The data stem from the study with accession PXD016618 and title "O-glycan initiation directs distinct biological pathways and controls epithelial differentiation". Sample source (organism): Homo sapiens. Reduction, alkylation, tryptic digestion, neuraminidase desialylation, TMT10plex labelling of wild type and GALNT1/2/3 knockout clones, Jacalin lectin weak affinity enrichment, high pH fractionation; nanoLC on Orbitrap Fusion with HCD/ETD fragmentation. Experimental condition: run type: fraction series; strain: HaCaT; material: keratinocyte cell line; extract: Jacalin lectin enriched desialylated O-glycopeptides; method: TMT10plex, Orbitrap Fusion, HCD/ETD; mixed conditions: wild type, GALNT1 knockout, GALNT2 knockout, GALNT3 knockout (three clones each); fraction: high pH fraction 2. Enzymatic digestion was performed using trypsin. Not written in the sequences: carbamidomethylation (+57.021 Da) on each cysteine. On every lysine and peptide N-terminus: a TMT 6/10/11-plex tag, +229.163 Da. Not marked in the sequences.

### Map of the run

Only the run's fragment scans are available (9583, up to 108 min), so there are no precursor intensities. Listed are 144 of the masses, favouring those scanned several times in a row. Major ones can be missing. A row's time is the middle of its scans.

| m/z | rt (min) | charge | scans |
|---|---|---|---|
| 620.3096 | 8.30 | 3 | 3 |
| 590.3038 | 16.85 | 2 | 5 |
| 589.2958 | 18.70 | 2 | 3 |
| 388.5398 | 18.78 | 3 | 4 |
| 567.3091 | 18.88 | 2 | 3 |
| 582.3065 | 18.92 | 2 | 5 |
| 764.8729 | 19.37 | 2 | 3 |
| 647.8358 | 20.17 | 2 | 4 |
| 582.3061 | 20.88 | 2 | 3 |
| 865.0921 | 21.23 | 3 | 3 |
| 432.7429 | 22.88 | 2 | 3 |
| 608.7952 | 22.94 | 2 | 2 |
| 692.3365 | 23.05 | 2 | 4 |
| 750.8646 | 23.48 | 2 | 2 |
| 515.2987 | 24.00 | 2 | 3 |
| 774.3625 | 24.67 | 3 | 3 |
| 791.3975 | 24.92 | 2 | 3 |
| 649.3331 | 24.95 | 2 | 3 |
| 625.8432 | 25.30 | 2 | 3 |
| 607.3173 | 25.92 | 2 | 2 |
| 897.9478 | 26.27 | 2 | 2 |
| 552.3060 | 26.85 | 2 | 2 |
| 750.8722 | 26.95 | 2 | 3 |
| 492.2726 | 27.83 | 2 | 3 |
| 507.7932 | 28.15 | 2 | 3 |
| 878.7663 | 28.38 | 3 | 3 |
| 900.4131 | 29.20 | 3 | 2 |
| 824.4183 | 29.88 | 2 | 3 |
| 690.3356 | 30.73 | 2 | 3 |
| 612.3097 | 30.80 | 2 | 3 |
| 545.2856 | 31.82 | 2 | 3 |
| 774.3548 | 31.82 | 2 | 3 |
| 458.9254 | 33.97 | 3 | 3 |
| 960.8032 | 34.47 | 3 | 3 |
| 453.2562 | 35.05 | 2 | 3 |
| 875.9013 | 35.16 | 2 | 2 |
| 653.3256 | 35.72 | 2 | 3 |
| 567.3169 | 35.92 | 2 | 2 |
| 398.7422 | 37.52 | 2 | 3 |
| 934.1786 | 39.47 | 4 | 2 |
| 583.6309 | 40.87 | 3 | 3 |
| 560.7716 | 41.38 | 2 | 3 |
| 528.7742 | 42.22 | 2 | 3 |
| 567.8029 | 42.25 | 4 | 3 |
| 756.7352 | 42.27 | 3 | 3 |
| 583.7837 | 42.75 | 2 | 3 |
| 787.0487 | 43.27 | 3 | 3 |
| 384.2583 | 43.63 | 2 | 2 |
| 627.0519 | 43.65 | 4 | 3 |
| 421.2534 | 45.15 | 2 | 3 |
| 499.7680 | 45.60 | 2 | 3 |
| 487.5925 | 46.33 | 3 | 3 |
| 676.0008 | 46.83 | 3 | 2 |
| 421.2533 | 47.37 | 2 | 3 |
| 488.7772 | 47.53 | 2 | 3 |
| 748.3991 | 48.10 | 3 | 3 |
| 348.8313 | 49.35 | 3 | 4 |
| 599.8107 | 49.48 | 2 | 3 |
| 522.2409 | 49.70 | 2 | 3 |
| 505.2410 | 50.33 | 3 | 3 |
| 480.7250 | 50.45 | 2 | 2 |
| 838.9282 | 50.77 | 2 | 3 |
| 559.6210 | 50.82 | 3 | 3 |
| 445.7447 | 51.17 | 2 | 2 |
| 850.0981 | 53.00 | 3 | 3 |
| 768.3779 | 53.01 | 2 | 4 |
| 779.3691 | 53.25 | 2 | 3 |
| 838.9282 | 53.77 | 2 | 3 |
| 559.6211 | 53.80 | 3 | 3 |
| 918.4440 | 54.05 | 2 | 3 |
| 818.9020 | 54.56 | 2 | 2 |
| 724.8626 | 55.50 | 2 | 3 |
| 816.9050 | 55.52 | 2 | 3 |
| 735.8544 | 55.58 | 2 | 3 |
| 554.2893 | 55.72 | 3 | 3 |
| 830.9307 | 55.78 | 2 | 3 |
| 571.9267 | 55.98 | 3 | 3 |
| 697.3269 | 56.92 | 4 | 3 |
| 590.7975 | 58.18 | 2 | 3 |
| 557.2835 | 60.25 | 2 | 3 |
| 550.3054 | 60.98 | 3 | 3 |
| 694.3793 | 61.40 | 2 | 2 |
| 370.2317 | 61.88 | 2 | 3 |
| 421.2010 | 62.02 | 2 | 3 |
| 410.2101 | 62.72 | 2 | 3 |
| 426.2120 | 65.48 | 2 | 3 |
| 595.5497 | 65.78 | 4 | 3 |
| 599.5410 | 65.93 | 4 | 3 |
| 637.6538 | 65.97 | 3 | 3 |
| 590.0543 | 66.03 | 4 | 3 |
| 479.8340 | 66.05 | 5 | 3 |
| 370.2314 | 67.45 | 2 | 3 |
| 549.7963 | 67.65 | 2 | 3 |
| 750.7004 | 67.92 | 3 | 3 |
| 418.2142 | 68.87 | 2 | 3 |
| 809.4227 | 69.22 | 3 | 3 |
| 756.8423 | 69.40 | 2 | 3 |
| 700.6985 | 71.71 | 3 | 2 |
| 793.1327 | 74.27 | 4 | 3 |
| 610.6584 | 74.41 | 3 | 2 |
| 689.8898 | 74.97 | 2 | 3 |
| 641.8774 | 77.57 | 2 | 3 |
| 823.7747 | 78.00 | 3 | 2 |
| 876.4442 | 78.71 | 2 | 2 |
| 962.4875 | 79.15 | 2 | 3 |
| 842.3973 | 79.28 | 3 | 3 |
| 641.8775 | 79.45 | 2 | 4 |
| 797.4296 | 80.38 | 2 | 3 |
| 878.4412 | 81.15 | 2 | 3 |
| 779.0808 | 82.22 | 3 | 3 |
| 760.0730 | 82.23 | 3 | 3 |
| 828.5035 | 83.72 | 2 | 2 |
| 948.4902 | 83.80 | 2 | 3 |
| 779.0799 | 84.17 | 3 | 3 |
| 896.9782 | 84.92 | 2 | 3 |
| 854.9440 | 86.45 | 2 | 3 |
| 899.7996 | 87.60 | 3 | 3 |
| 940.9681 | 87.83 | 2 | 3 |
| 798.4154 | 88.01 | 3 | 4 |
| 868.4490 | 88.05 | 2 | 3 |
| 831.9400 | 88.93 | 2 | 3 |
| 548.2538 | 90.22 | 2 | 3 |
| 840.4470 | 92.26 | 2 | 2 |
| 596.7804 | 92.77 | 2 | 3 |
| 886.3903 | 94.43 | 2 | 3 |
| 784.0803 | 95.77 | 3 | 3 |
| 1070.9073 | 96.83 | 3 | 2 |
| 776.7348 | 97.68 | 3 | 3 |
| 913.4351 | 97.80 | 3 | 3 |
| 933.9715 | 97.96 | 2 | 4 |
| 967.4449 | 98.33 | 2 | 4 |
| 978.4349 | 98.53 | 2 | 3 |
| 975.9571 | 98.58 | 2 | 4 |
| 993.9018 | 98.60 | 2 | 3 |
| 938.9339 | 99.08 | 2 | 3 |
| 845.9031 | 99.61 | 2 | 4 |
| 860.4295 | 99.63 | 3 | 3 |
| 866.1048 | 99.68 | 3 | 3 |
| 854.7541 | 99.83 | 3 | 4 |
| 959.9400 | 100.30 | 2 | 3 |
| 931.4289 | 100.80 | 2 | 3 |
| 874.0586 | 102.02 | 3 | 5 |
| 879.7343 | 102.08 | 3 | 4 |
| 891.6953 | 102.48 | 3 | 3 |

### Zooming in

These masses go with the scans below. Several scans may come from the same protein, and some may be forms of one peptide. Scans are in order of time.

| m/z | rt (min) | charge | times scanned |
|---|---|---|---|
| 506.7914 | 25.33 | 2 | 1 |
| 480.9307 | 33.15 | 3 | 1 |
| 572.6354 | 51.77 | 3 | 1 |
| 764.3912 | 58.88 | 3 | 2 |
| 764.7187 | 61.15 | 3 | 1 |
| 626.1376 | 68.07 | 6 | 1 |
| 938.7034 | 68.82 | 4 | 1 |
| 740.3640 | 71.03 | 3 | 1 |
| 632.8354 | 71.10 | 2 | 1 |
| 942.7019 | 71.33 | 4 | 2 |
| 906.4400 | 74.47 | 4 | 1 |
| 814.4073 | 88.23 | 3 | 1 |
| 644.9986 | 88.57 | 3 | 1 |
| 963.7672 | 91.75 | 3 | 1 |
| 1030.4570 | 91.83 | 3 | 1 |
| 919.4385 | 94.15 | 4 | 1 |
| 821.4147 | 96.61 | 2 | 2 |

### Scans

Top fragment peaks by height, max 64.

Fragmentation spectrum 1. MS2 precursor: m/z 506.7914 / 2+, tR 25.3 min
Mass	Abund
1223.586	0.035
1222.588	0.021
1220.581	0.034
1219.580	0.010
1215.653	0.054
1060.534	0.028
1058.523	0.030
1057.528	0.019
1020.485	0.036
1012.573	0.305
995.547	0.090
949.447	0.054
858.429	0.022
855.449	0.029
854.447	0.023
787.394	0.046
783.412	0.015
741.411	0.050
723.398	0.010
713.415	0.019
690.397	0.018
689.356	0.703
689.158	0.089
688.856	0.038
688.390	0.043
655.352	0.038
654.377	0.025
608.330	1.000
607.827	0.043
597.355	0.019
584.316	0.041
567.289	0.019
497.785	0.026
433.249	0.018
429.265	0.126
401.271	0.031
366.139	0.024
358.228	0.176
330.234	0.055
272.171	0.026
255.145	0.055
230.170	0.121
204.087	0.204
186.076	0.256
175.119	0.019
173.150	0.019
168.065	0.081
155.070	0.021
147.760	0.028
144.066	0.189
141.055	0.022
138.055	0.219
First choice: QAPAGSPR
Confidence: 99%
Competing matches: none in contention
Annotation: y(1)+ at 175.119, tag ion at 230.170, y(2)-NH3+ at 255.145, y(2)+ at 272.171, a(1)+ at 330.234, b(1)+ at 358.228, a(2)+ at 401.271, b(2)+ at 429.265, p-H2O++ at 497.785, y(6)-NH3+ at 567.289, y(6)+ at 584.316, b(4)+ at 597.355, b(5)+ at 654.377, y(7)+ at 655.352, a(6)+ at 713.415, b(6)-H2O+ at 723.398, b(6)+ at 741.411, p+ at 1012.573

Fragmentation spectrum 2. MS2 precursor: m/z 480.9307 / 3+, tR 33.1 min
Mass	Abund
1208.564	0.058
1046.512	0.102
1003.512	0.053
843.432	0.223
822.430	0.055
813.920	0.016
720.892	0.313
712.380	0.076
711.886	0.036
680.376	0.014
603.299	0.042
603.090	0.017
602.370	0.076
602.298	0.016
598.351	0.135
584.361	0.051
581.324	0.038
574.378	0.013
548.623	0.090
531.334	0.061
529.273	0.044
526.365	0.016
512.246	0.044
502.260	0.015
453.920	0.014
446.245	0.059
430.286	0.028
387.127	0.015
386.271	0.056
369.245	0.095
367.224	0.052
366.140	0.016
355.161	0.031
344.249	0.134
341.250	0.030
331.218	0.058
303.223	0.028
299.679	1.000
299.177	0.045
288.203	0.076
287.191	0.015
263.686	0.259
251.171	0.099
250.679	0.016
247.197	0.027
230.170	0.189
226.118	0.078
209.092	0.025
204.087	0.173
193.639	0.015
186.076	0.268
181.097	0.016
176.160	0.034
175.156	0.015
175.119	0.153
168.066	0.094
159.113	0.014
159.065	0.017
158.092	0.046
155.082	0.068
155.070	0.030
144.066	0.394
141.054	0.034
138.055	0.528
First choice: RPN[+0.9840]SVQPGAER
Confidence: 25%
Competing matches: none in contention
Annotation: y(1)-NH3+ at 158.092, y(1)+ at 175.119, b(1)++ at 193.639, int PGA at 226.118, tag ion at 230.170, b(3)++ at 299.679, int PGAE at 355.161, b(1)+ at 386.271, y(5)-NH3+ at 512.246, y(5)+ at 529.273, b(3)-NH3+ at 581.324, b(3)+ at 598.351, p++ at 720.892, y(8)+ at 843.432

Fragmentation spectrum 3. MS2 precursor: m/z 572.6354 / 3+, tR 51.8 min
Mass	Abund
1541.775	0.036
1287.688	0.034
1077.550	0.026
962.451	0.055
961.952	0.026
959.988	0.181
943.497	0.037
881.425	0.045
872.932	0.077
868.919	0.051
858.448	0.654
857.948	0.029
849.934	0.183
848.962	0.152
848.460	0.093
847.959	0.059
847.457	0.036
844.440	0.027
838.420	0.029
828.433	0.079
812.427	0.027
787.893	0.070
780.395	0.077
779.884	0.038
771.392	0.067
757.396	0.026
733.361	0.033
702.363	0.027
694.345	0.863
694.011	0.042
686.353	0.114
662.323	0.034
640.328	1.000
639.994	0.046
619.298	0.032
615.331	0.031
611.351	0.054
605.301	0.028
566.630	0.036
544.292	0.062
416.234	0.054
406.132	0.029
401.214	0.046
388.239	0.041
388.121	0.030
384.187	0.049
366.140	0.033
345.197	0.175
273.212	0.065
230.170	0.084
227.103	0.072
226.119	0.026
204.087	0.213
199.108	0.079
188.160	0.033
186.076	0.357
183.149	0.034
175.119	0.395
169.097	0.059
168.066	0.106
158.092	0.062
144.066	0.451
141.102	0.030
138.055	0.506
First choice: unassigned

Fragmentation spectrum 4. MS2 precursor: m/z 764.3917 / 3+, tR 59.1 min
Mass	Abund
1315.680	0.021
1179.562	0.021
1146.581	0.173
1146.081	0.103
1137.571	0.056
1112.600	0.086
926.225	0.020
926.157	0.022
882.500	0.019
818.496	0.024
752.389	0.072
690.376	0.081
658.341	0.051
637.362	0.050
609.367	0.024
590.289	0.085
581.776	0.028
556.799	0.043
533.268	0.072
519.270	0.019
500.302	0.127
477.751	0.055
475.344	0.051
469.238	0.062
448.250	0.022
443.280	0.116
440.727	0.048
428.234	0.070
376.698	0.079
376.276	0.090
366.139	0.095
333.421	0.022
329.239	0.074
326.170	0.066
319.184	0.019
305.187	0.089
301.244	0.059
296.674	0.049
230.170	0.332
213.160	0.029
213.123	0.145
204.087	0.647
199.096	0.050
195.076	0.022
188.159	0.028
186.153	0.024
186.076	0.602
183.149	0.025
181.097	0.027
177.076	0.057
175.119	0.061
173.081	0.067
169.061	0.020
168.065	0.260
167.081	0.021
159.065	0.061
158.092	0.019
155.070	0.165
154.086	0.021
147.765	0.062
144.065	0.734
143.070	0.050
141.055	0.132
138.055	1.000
First choice: VNGHDQGQNPPLDLETTAR
Confidence: 99%
Competing matches: none in contention
Annotation: y(1)-NH3+ at 158.092, y(1)+ at 175.119, tag ion at 230.170, a(1)+ at 301.244, b(4)++ at 319.184, b(1)+ at 329.239, b(5)++ at 376.698, b(6)++ at 440.727, b(2)+ at 443.280, y(4)+ at 448.250, b(7)++ at 469.238, b(3)+ at 500.302, b(8)++ at 533.268, y(10)++ at 556.799, b(9)-NH3++ at 581.776, b(9)++ at 590.289, a(4)+ at 609.367, b(4)+ at 637.362, y(6)+ at 690.376, b(5)+ at 752.389, y(10)+ at 1112.600, p++ at 1146.081, p++ isotope at 1146.581, b(9)+ at 1179.562

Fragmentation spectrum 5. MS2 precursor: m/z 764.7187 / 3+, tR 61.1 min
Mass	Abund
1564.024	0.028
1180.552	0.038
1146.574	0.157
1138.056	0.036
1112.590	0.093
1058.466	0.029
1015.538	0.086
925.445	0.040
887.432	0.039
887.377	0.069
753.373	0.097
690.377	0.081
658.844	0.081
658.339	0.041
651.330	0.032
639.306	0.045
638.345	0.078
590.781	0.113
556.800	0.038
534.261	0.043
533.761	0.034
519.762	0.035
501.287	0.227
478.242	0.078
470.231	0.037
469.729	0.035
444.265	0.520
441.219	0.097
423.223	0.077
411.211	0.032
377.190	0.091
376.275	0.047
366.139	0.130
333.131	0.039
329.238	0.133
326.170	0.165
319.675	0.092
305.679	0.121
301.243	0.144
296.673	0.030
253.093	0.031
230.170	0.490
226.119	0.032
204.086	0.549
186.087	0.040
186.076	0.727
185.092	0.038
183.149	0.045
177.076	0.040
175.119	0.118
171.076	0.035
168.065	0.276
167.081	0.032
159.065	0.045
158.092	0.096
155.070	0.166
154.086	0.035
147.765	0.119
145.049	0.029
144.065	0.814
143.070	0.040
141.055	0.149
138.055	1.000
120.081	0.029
Against scan 4, this peptide measures about 0.98 Da heavier. Shared peaks include that scan's b(1)+, y(1)+, y(6)+, y(10)+ and y(10)++. Shifted by that mass, divided by the ion's charge: that scan's b(2)+ to 444.265, b(3)+ to 501.287, b(4)+ to 638.345, b(4)++ to 319.675, b(5)+ to 753.373.
First choice: VN[+0.9840]GHDQGQNPPLDLETTAR
Confidence: 99%
Competing matches: none in contention
Annotation: y(1)-NH3+ at 158.092, y(1)+ at 175.119, tag ion at 230.170, a(1)+ at 301.243, b(4)++ at 319.675, int PLD at 326.170, b(1)+ at 329.238, b(5)++ at 377.190, int PPLD at 423.223, b(6)++ at 441.219, b(2)+ at 444.265, b(7)++ at 469.729, b(7)++ isotope at 470.231, b(3)+ at 501.287, b(8)++ at 533.761, b(8)++ isotope at 534.261, y(10)++ at 556.800, b(9)++ at 590.781, b(4)+ at 638.345, b(10)++ at 639.306, y(6)+ at 690.377, b(5)+ at 753.373, y(16)-H2O++ at 887.432, y(9)+ at 1015.538, y(10)+ at 1112.590, p++ at 1146.574, b(9)+ at 1180.552

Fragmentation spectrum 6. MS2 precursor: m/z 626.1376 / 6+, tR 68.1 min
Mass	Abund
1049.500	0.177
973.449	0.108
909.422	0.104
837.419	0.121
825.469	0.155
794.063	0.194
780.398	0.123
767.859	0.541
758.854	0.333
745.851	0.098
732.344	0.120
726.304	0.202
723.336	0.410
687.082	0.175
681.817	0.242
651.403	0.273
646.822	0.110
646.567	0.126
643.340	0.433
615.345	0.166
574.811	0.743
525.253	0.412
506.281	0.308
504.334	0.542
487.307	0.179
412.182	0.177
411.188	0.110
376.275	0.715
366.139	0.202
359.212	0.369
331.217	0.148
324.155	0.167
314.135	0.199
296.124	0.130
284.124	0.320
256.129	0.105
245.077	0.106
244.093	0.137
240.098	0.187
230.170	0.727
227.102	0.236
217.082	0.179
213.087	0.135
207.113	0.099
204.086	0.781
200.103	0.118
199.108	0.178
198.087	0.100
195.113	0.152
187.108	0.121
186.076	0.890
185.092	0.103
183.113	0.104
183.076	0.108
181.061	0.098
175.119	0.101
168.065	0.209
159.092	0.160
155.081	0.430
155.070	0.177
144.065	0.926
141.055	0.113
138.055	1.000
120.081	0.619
First choice: EFHHGPDPTDTAPGEQAQDVASSPPESSFQK
Confidence: 99%
Competing matches: none in contention
Annotation: F immonium at 120.081, int GP at 155.081, int SP at 185.092, int PP at 195.113, int PT at 199.108, int QA at 200.103, int PD at 213.087, int TD at 217.082, int PE at 227.102, tag ion at 230.170, int QD at 244.093, int PGE at 284.124, int DPT-H2O at 296.124, int DPT at 314.135, int PPE at 324.155, a(1)+ at 331.217, b(1)+ at 359.212, y(1)+ at 376.275, int PDPT at 411.188, int PGEQ at 412.182, y(2)-NH3+ at 487.307, y(2)+ at 504.334, b(2)+ at 506.281, b(7)++ at 525.253, y(8)++ at 574.811, a(3)+ at 615.345, b(3)+ at 643.340, y(3)+ at 651.403, b(10)++ at 681.817, b(11)-H2O++ at 723.336, b(11)++ at 732.344, b(12)-H2O++ at 758.854, b(12)++ at 767.859, b(4)+ at 780.398, y(5)+ at 825.469, b(5)+ at 837.419, b(15)++ at 909.422, b(16)++ at 973.449, b(7)+ at 1049.500

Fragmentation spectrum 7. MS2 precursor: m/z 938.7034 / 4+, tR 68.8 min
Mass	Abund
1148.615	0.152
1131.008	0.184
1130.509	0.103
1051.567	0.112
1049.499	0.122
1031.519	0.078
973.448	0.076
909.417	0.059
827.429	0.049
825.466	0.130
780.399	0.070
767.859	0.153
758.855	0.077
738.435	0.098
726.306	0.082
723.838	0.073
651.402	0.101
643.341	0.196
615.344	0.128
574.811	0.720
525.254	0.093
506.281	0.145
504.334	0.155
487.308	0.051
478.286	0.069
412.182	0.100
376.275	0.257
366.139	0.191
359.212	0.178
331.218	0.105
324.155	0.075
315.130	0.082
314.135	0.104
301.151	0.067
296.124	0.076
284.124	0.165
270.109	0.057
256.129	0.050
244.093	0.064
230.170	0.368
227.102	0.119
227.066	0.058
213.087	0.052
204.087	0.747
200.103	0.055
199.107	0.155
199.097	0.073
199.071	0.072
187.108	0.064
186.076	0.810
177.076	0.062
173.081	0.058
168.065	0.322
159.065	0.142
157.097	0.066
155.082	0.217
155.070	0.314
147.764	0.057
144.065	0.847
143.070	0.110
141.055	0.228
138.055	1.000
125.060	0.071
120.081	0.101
The same neutral mass as scan 6, in a different charge state. Shared peaks include scan 6's b(12)++, b(15)++, b(16)++, y(1)+, y(2)+, y(3)+, y(5)+ and y(8)++.
First choice: EFHHGPDPTDTAPGEQAQDVASSPPESSFQK
Confidence: 99%
Competing matches: none in contention
Annotation: F immonium at 120.081, tag ion at 230.170, int GPD at 270.109, int PGE at 284.124, int DPT-H2O at 296.124, int DPT at 314.135, int GEQ at 315.130, int PPE at 324.155, a(1)+ at 331.218, b(1)+ at 359.212, y(1)+ at 376.275, int PGEQ at 412.182, a(2)+ at 478.286, y(2)-NH3+ at 487.308, y(2)+ at 504.334, b(2)+ at 506.281, b(7)++ at 525.254, y(8)++ at 574.811, a(3)+ at 615.344, b(3)+ at 643.341, y(3)+ at 651.402, y(4)+ at 738.435, b(12)-H2O++ at 758.855, b(12)++ at 767.859, b(4)+ at 780.399, y(5)+ at 825.466, b(15)++ at 909.417, b(16)++ at 973.448, b(7)+ at 1049.499, y(7)+ at 1051.567, b(19)++ at 1130.509, b(19)++ isotope at 1131.008, y(8)+ at 1148.615

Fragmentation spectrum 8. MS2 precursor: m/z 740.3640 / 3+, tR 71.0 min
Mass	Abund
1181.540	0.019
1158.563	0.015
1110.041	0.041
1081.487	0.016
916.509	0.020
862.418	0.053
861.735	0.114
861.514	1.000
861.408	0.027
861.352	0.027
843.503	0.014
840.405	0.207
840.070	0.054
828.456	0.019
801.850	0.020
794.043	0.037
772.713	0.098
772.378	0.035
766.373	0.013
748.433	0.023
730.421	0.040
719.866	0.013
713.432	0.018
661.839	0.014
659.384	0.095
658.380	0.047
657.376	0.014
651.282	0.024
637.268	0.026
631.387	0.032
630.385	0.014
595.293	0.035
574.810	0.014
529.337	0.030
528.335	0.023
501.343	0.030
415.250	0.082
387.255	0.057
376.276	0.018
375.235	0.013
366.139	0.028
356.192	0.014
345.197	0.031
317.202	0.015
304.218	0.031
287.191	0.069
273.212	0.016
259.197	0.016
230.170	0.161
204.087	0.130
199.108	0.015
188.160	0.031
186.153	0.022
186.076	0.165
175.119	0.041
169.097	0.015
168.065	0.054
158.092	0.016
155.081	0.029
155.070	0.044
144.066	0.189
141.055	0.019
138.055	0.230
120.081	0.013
First choice: SYDSNTPGPAGDNPLELSR
Confidence: 90%
Competing matches: none in contention
Annotation: y(1)-NH3+ at 158.092, y(1)+ at 175.119, tag ion at 230.170, b(1)+ at 317.202, y(3)+ at 375.235, b(3)+ at 595.293, y(13)++ at 661.839, y(7)+ at 828.456, y(17)-H2O++ at 861.408, p++ at 1110.041

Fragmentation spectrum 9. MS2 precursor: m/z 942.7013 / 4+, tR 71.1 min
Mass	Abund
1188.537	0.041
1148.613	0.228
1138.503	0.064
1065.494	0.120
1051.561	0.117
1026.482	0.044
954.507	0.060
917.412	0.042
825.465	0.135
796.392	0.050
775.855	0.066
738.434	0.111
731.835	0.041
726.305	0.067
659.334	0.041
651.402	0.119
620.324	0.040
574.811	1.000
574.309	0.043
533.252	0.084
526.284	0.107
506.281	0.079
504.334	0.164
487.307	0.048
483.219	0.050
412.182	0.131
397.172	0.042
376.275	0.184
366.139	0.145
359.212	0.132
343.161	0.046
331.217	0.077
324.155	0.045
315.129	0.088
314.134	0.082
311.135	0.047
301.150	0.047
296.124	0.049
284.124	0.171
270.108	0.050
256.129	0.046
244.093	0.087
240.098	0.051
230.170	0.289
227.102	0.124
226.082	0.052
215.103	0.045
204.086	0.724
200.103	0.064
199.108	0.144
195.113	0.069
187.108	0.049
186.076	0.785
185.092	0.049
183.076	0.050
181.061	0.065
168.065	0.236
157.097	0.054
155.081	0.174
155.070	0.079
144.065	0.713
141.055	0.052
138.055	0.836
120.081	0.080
Against scan 7, the neutral mass is about 15.99 Da heavier. The peaks in common include that scan's y(1)+, y(2)+, y(3)+, y(4)+, y(5)+, y(7)+, y(8)+ and y(8)++. Moved by the same mass, divided by the ion's charge: that scan's b(3)+ to 659.334, b(4)+ to 796.392, b(7)+ to 1065.494, b(7)++ to 533.252, b(12)++ to 775.855.
First choice: EFH[+15.9949]HGPDPTDTAPGEQAQDVASSPPESSFQK
Confidence: 70%
Competing matches: none in contention
Annotation: F immonium at 120.081, tag ion at 230.170, int GPD at 270.108, int PGE at 284.124, int DPT-H2O at 296.124, int DPT at 314.134, int GEQ at 315.129, int PPE at 324.155, a(1)+ at 331.217, int QDV at 343.161, b(1)+ at 359.212, y(1)+ at 376.275, int PGEQ at 412.182, int PGEQA at 483.219, y(2)-NH3+ at 487.307, y(2)+ at 504.334, b(2)+ at 506.281, y(7)++ at 526.284, b(7)++ at 533.252, y(8)++ at 574.811, y(3)+ at 651.402, b(3)+ at 659.334, y(4)+ at 738.434, b(12)++ at 775.855, b(4)+ at 796.392, y(5)+ at 825.465, b(15)++ at 917.412, y(6)+ at 954.507, y(7)+ at 1051.561, b(7)+ at 1065.494, b(19)++ at 1138.503, y(8)+ at 1148.613

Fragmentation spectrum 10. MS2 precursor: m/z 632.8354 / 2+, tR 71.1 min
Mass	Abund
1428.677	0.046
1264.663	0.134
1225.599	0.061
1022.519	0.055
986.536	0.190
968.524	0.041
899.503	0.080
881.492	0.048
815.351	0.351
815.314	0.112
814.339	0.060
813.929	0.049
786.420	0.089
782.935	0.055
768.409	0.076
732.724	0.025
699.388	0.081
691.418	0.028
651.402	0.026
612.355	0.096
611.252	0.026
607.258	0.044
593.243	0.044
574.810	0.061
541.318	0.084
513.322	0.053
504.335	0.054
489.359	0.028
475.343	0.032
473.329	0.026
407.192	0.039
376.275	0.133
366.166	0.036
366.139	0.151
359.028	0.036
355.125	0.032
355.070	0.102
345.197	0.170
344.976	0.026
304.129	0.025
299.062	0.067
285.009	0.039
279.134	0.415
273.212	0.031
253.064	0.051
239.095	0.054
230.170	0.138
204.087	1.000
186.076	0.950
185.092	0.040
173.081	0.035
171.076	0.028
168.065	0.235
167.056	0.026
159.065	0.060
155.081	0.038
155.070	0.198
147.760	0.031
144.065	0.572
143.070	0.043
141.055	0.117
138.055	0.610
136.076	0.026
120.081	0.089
First choice: DPVASSLSPY
Confidence: 99%
Competing matches: none in contention
Annotation: Y immonium at 136.076, tag ion at 230.170, y(2)+ at 279.134, b(1)+ at 345.197, y(3)+ at 366.166, a(3)+ at 513.322, b(3)+ at 541.318, b(4)+ at 612.355, b(5)+ at 699.388, b(6)-H2O+ at 768.409, b(6)+ at 786.420, b(7)-H2O+ at 881.492, b(7)+ at 899.503, b(8)-H2O+ at 968.524, b(8)+ at 986.536, p+ at 1264.663

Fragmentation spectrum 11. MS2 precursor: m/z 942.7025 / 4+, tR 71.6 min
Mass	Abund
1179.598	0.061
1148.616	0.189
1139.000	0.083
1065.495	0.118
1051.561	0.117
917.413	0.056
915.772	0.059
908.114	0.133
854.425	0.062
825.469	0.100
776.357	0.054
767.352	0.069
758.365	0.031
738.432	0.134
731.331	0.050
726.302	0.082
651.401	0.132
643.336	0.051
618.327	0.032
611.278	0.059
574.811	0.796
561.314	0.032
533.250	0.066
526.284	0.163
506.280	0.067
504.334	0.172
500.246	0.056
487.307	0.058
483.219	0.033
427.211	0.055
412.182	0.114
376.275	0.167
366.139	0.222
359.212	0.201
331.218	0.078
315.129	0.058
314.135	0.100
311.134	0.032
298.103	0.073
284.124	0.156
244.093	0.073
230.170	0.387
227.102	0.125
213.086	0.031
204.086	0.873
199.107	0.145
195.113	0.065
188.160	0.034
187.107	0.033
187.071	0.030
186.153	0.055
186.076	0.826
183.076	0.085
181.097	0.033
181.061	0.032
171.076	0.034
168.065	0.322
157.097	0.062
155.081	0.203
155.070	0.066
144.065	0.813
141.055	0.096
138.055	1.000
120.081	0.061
First choice: EFHH[+15.9949]GPDPTDTAPGEQAQDVASSPPESSFQK
Confidence: 35%
Competing matches: none in contention
Annotation: F immonium at 120.081, tag ion at 230.170, int PGE at 284.124, int DPT at 314.135, int GEQ at 315.129, a(1)+ at 331.218, b(1)+ at 359.212, y(1)+ at 376.275, int PGEQ at 412.182, b(5)++ at 427.211, int PGEQA at 483.219, y(2)-NH3+ at 487.307, y(2)+ at 504.334, b(2)+ at 506.280, y(7)++ at 526.284, b(7)++ at 533.250, y(8)++ at 574.811, int PGEQAQ at 611.278, y(9)++ at 618.327, b(3)+ at 643.336, y(3)+ at 651.401, b(11)-H2O++ at 731.331, y(4)+ at 738.432, y(5)+ at 825.469, b(15)++ at 917.413, y(7)+ at 1051.561, b(7)+ at 1065.495, y(8)+ at 1148.616

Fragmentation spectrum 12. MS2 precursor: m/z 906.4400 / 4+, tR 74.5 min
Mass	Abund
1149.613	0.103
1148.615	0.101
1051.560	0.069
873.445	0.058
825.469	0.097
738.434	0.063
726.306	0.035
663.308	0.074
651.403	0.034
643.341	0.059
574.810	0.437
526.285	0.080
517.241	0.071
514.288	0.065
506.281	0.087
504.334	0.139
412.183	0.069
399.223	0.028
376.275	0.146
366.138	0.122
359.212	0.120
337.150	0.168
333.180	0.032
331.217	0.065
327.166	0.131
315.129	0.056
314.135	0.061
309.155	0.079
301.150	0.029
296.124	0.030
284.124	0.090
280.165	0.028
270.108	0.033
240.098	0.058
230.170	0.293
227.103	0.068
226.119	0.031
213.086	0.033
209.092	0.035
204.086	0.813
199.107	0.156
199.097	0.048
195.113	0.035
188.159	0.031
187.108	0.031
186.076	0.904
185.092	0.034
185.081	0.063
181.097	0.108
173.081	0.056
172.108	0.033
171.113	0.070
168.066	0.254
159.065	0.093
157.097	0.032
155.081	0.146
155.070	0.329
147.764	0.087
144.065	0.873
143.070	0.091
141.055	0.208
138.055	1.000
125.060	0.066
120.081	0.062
Against scan 6, the neutral mass is about 129.05 Da lighter. The peaks in common include scan 6's y(1)+, y(2)+, y(3)+, y(5)+ and y(8)++.
First choice: FHHGPDPTDTAPGEQAQDVASSPPESSFQK
Confidence: 90%
Competing matches: none in contention
Annotation: F immonium at 120.081, tag ion at 230.170, y(1)+ at 376.275, y(2)+ at 504.334, y(7)++ at 526.285, y(8)++ at 574.810, y(3)+ at 651.403, y(4)+ at 738.434, y(5)+ at 825.469, y(7)+ at 1051.560, y(8)+ at 1148.615, y(8)+ isotope at 1149.613

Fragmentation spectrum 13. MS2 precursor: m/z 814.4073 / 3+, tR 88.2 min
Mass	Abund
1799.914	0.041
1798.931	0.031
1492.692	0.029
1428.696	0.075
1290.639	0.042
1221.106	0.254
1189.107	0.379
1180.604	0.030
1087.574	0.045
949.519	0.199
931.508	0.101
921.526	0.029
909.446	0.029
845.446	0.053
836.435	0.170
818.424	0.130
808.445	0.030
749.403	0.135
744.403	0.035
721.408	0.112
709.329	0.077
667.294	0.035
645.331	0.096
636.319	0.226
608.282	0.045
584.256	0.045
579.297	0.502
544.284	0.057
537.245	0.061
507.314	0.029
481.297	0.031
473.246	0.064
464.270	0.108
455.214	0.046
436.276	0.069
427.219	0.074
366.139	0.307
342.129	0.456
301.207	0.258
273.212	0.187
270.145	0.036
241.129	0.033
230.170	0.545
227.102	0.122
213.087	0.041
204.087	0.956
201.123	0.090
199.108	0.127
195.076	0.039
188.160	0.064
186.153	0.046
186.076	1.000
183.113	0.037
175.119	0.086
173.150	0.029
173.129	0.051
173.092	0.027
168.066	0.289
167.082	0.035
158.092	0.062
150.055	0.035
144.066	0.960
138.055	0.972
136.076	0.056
First choice: AYDGLSLPEDIETVTASQM[+15.9949]R
Confidence: 99%
Competing matches: none in contention
Annotation: Y immonium at 136.076, y(1)-NH3+ at 158.092, y(1)+ at 175.119, tag ion at 230.170, a(1)+ at 273.212, b(1)+ at 301.207, int PED at 342.129, int SLPE at 427.219, a(2)+ at 436.276, int LPED at 455.214, b(2)+ at 464.270, y(4)-CH4SO+ at 473.246, y(4)+ at 537.245, y(5)-CH4SO+ at 544.284, b(3)+ at 579.297, int PEDIE at 584.256, y(5)+ at 608.282, b(4)+ at 636.319, y(6)-CH4SO+ at 645.331, y(6)+ at 709.329, a(5)+ at 721.408, y(7)-CH4SO+ at 744.403, b(5)+ at 749.403, a(6)+ at 808.445, b(6)-H2O+ at 818.424, b(6)+ at 836.435, y(8)-CH4SO+ at 845.446, y(8)+ at 909.446, a(7)+ at 921.526, b(7)-H2O+ at 931.508, b(7)+ at 949.519, y(10)-CH4SO+ at 1087.574, p++ at 1221.106, b(10)+ at 1290.639, y(13)-CH4SO+ at 1428.696, y(13)+ at 1492.692

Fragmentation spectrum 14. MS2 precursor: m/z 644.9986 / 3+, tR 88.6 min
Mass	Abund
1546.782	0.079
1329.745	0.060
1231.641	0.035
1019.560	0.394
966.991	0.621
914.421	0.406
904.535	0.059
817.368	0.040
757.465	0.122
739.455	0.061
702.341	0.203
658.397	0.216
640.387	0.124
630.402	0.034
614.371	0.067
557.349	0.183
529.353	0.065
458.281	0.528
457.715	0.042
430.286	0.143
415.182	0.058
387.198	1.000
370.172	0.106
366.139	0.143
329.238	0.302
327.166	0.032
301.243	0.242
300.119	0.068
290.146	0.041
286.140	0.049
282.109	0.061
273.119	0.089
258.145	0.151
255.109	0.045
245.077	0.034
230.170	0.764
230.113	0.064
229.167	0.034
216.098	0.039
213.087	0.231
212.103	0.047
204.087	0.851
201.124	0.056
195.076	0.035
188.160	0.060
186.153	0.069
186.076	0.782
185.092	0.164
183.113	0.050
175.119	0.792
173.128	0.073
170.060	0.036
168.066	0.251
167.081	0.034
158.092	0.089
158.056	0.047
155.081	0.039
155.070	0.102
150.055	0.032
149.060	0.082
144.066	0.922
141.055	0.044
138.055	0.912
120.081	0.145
First choice: VEVTVFDPDSLDPDR
Confidence: 99%
Competing matches: none in contention
Annotation: F immonium at 120.081, y(1)-NH3+ at 158.092, int VT-CO at 173.128, y(1)+ at 175.119, int VT-H2O at 183.113, int DP-CO at 185.092, int VT at 201.124, int DP at 213.087, tag ion at 230.170, y(2)-NH3+ at 273.119, int PDS-H2O at 282.109, y(2)+ at 290.146, int PDS at 300.119, a(1)+ at 301.243, b(1)+ at 329.238, y(3)-NH3+ at 370.172, y(3)+ at 387.198, a(2)+ at 430.286, y(8)++ at 457.715, b(2)+ at 458.281, a(3)+ at 529.353, b(3)+ at 557.349, a(4)+ at 630.402, b(4)-H2O+ at 640.387, b(4)+ at 658.397, y(6)+ at 702.341, b(5)-H2O+ at 739.455, b(5)+ at 757.465, y(7)+ at 817.368, b(6)+ at 904.535, y(8)+ at 914.421, p++ at 966.991, b(7)+ at 1019.560, b(9)+ at 1231.641, b(12)+ at 1546.782

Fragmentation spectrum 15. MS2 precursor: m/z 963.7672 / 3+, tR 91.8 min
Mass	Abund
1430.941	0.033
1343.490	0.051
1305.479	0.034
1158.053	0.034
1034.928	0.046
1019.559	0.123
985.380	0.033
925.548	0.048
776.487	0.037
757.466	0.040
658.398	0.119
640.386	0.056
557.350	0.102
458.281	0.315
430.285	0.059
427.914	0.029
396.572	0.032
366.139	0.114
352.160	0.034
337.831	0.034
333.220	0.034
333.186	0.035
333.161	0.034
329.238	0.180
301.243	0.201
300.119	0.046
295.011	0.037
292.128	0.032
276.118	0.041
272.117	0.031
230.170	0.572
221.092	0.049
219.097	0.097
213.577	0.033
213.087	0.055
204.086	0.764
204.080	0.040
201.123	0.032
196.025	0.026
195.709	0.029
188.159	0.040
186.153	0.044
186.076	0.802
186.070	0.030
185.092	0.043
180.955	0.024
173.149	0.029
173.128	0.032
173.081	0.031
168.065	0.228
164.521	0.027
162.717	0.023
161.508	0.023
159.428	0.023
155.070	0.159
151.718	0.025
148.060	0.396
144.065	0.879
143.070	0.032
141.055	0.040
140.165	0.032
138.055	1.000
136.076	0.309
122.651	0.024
Relative to scan 14, the neutral mass is about 956.31 Da heavier. The peaks in common include scan 14's b(1)+, b(2)+, b(3)+, b(4)+, b(5)+ and b(7)+. Moved by the same mass: scan 14's y(3)+ to 1343.490 (y(11)+ here).
First choice: VEVTVFDPDSLDPDRCESCYGAE
Confidence: 90%
Competing matches: none in contention
Annotation: Y immonium at 136.076, y(1)+ at 148.060, y(2)+ at 219.097, tag ion at 230.170, y(3)+ at 276.118, int YGA at 292.128, int PDS at 300.119, a(1)+ at 301.243, b(1)+ at 329.238, a(2)+ at 430.285, b(2)+ at 458.281, b(3)+ at 557.350, b(4)-H2O+ at 640.386, b(4)+ at 658.398, b(5)+ at 757.466, b(7)+ at 1019.559, y(11)+ at 1343.490

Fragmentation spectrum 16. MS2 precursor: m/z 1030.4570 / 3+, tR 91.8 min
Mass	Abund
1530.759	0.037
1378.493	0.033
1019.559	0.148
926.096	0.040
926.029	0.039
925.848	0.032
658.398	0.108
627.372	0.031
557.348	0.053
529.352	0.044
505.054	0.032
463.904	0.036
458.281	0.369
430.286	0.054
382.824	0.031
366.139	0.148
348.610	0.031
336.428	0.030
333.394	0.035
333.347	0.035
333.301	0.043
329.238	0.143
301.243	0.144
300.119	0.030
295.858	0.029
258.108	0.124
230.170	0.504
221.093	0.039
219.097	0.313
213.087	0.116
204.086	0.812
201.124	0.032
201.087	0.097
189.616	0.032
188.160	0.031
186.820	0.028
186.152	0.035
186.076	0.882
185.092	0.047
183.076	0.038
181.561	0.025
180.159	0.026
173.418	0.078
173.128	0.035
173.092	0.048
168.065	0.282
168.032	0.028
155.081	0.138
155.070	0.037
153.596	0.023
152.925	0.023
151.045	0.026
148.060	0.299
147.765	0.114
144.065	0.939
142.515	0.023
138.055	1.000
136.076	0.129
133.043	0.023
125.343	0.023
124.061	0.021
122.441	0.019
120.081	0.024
Compared with scan 15, the neutral mass is about 200.07 Da heavier. Recurring here: scan 15's b(1)+, b(2)+, b(3)+, b(4)+, b(7)+, y(1)+ and y(2)+.
First choice: VEVTVFDPDSLDPDRCESCYGAEAE
Confidence: 90%
Competing matches: none in contention
Annotation: F immonium at 120.081, C(cam) immonium at 133.043, Y immonium at 136.076, y(1)+ at 148.060, y(2)-H2O+ at 201.087, y(2)+ at 219.097, tag ion at 230.170, int GAE at 258.108, int PDS at 300.119, a(1)+ at 301.243, b(1)+ at 329.238, a(2)+ at 430.286, b(2)+ at 458.281, a(3)+ at 529.352, b(3)+ at 557.348, b(4)+ at 658.398, b(7)+ at 1019.559

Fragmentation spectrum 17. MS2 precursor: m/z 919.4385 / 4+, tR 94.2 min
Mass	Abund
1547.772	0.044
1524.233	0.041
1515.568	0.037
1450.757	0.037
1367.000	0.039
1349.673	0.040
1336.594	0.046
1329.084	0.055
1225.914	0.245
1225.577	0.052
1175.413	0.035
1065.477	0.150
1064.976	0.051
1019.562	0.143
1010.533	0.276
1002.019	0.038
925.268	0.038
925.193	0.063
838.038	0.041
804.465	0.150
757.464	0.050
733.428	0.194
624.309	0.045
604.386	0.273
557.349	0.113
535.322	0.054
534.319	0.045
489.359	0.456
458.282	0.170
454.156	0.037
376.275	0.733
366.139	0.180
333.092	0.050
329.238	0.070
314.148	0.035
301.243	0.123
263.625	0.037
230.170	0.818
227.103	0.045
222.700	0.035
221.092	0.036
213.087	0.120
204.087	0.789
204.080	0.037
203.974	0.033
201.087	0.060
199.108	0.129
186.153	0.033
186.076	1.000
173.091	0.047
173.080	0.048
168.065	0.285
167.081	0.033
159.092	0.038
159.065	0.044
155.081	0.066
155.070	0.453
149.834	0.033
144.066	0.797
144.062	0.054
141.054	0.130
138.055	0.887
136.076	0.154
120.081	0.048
Against scan 16, this peptide measures about 585.38 Da heavier. Shared peaks include that scan's b(1)+, b(2)+, b(3)+ and b(7)+. Shifted by that mass: scan 16's y(1)+ to 733.428 (y(4)+ here), y(2)+ to 804.465 (y(5)+ here).
First choice: VEVTVFDPDSLDPDRCESCYGAEAEDIK
Confidence: 90%
Competing matches: none in contention
Annotation: F immonium at 120.081, Y immonium at 136.076, tag ion at 230.170, a(1)+ at 301.243, b(1)+ at 329.238, y(1)+ at 376.275, b(2)+ at 458.282, y(2)+ at 489.359, b(3)+ at 557.349, y(3)+ at 604.386, y(4)+ at 733.428, b(5)+ at 757.464, y(5)+ at 804.465, b(7)+ at 1019.562, y(16)++ at 1064.976, p+++ at 1225.577

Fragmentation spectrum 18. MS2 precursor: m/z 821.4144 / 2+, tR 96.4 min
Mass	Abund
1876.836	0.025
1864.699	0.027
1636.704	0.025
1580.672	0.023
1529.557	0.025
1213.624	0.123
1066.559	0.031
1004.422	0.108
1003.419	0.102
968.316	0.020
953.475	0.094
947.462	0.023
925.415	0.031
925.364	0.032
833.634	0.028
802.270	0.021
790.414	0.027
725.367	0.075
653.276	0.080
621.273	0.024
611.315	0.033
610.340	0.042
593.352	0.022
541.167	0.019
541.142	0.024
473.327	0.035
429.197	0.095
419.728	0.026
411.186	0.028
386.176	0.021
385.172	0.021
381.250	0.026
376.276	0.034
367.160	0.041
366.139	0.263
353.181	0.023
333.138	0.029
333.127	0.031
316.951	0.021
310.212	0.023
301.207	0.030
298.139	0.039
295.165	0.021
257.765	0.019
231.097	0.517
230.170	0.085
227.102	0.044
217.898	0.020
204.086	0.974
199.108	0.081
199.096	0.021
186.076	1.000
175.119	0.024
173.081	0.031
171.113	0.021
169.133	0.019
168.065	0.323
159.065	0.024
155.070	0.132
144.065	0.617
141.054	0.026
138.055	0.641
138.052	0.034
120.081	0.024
First choice: APPDDLDLFPTPD
Confidence: 99%
Competing matches: none in contention
Annotation: F immonium at 120.081, tag ion at 230.170, y(2)+ at 231.097, b(1)+ at 301.207, y(4)-H2O+ at 411.186, y(4)+ at 429.197, b(4)+ at 610.340, b(5)+ at 725.367, b(7)+ at 953.475, b(8)+ at 1066.559, b(9)+ at 1213.624

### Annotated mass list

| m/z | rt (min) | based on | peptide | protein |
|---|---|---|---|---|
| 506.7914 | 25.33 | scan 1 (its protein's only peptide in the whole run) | QAPAGSPR | RXYLT1 (rests on one peptide) |
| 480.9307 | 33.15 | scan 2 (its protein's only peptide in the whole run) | RPN[+0.9840]SVQPGAER (only a guess) | CHPF, if the peptide is right (rests on one peptide) |
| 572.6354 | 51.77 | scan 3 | unknown | - |
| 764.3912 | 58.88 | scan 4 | VNGHDQGQNPPLDLETTAR | GNPTAB |
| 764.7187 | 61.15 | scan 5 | VN[+0.9840]GHDQGQNPPLDLETTAR | GNPTAB |
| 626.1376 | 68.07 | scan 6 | EFHHGPDPTDTAPGEQAQDVASSPPESSFQK | ERP44 |
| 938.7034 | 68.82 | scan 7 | EFHHGPDPTDTAPGEQAQDVASSPPESSFQK | ERP44 |
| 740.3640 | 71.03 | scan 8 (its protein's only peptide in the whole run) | SYDSNTPGPAGDNPLELSR | GPNMB (rests on one peptide) |
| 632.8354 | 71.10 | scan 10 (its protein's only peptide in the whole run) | DPVASSLSPY | MINPP1 (rests on one peptide) |
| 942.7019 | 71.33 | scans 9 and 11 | EFH[+15.9949]HGPDPTDTAPGEQAQDVASSPPESSFQK (uncertain) | ERP44, if the peptide is right |
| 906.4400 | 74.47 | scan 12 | FHHGPDPTDTAPGEQAQDVASSPPESSFQK | ERP44 |
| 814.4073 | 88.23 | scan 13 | AYDGLSLPEDIETVTASQM[+15.9949]R | HSPG2 |
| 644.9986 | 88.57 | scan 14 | VEVTVFDPDSLDPDR | ERGIC3 |
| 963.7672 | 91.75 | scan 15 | VEVTVFDPDSLDPDRCESCYGAE | ERGIC3 |
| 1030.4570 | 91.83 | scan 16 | VEVTVFDPDSLDPDRCESCYGAEAE | ERGIC3 |
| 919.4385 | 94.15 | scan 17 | VEVTVFDPDSLDPDRCESCYGAEAEDIK | ERGIC3 |
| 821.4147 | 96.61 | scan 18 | APPDDLDLFPTPD | HS6ST1 |

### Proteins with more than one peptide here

- Scans 6, 7 and 12: 2 peptides of Endoplasmic reticulum resident protein 44 (ERP44, Q9BS26). These scans cover residues 359-389 of its 406 residues. Scans 9 and 11 may belong here too.
- Scans 14, 15, 16 and 17: 4 peptides of Endoplasmic reticulum-Golgi intermediate compartment protein 3 (ERGIC3, Q9Y282). These scans cover residues 127-154 of its 383 residues.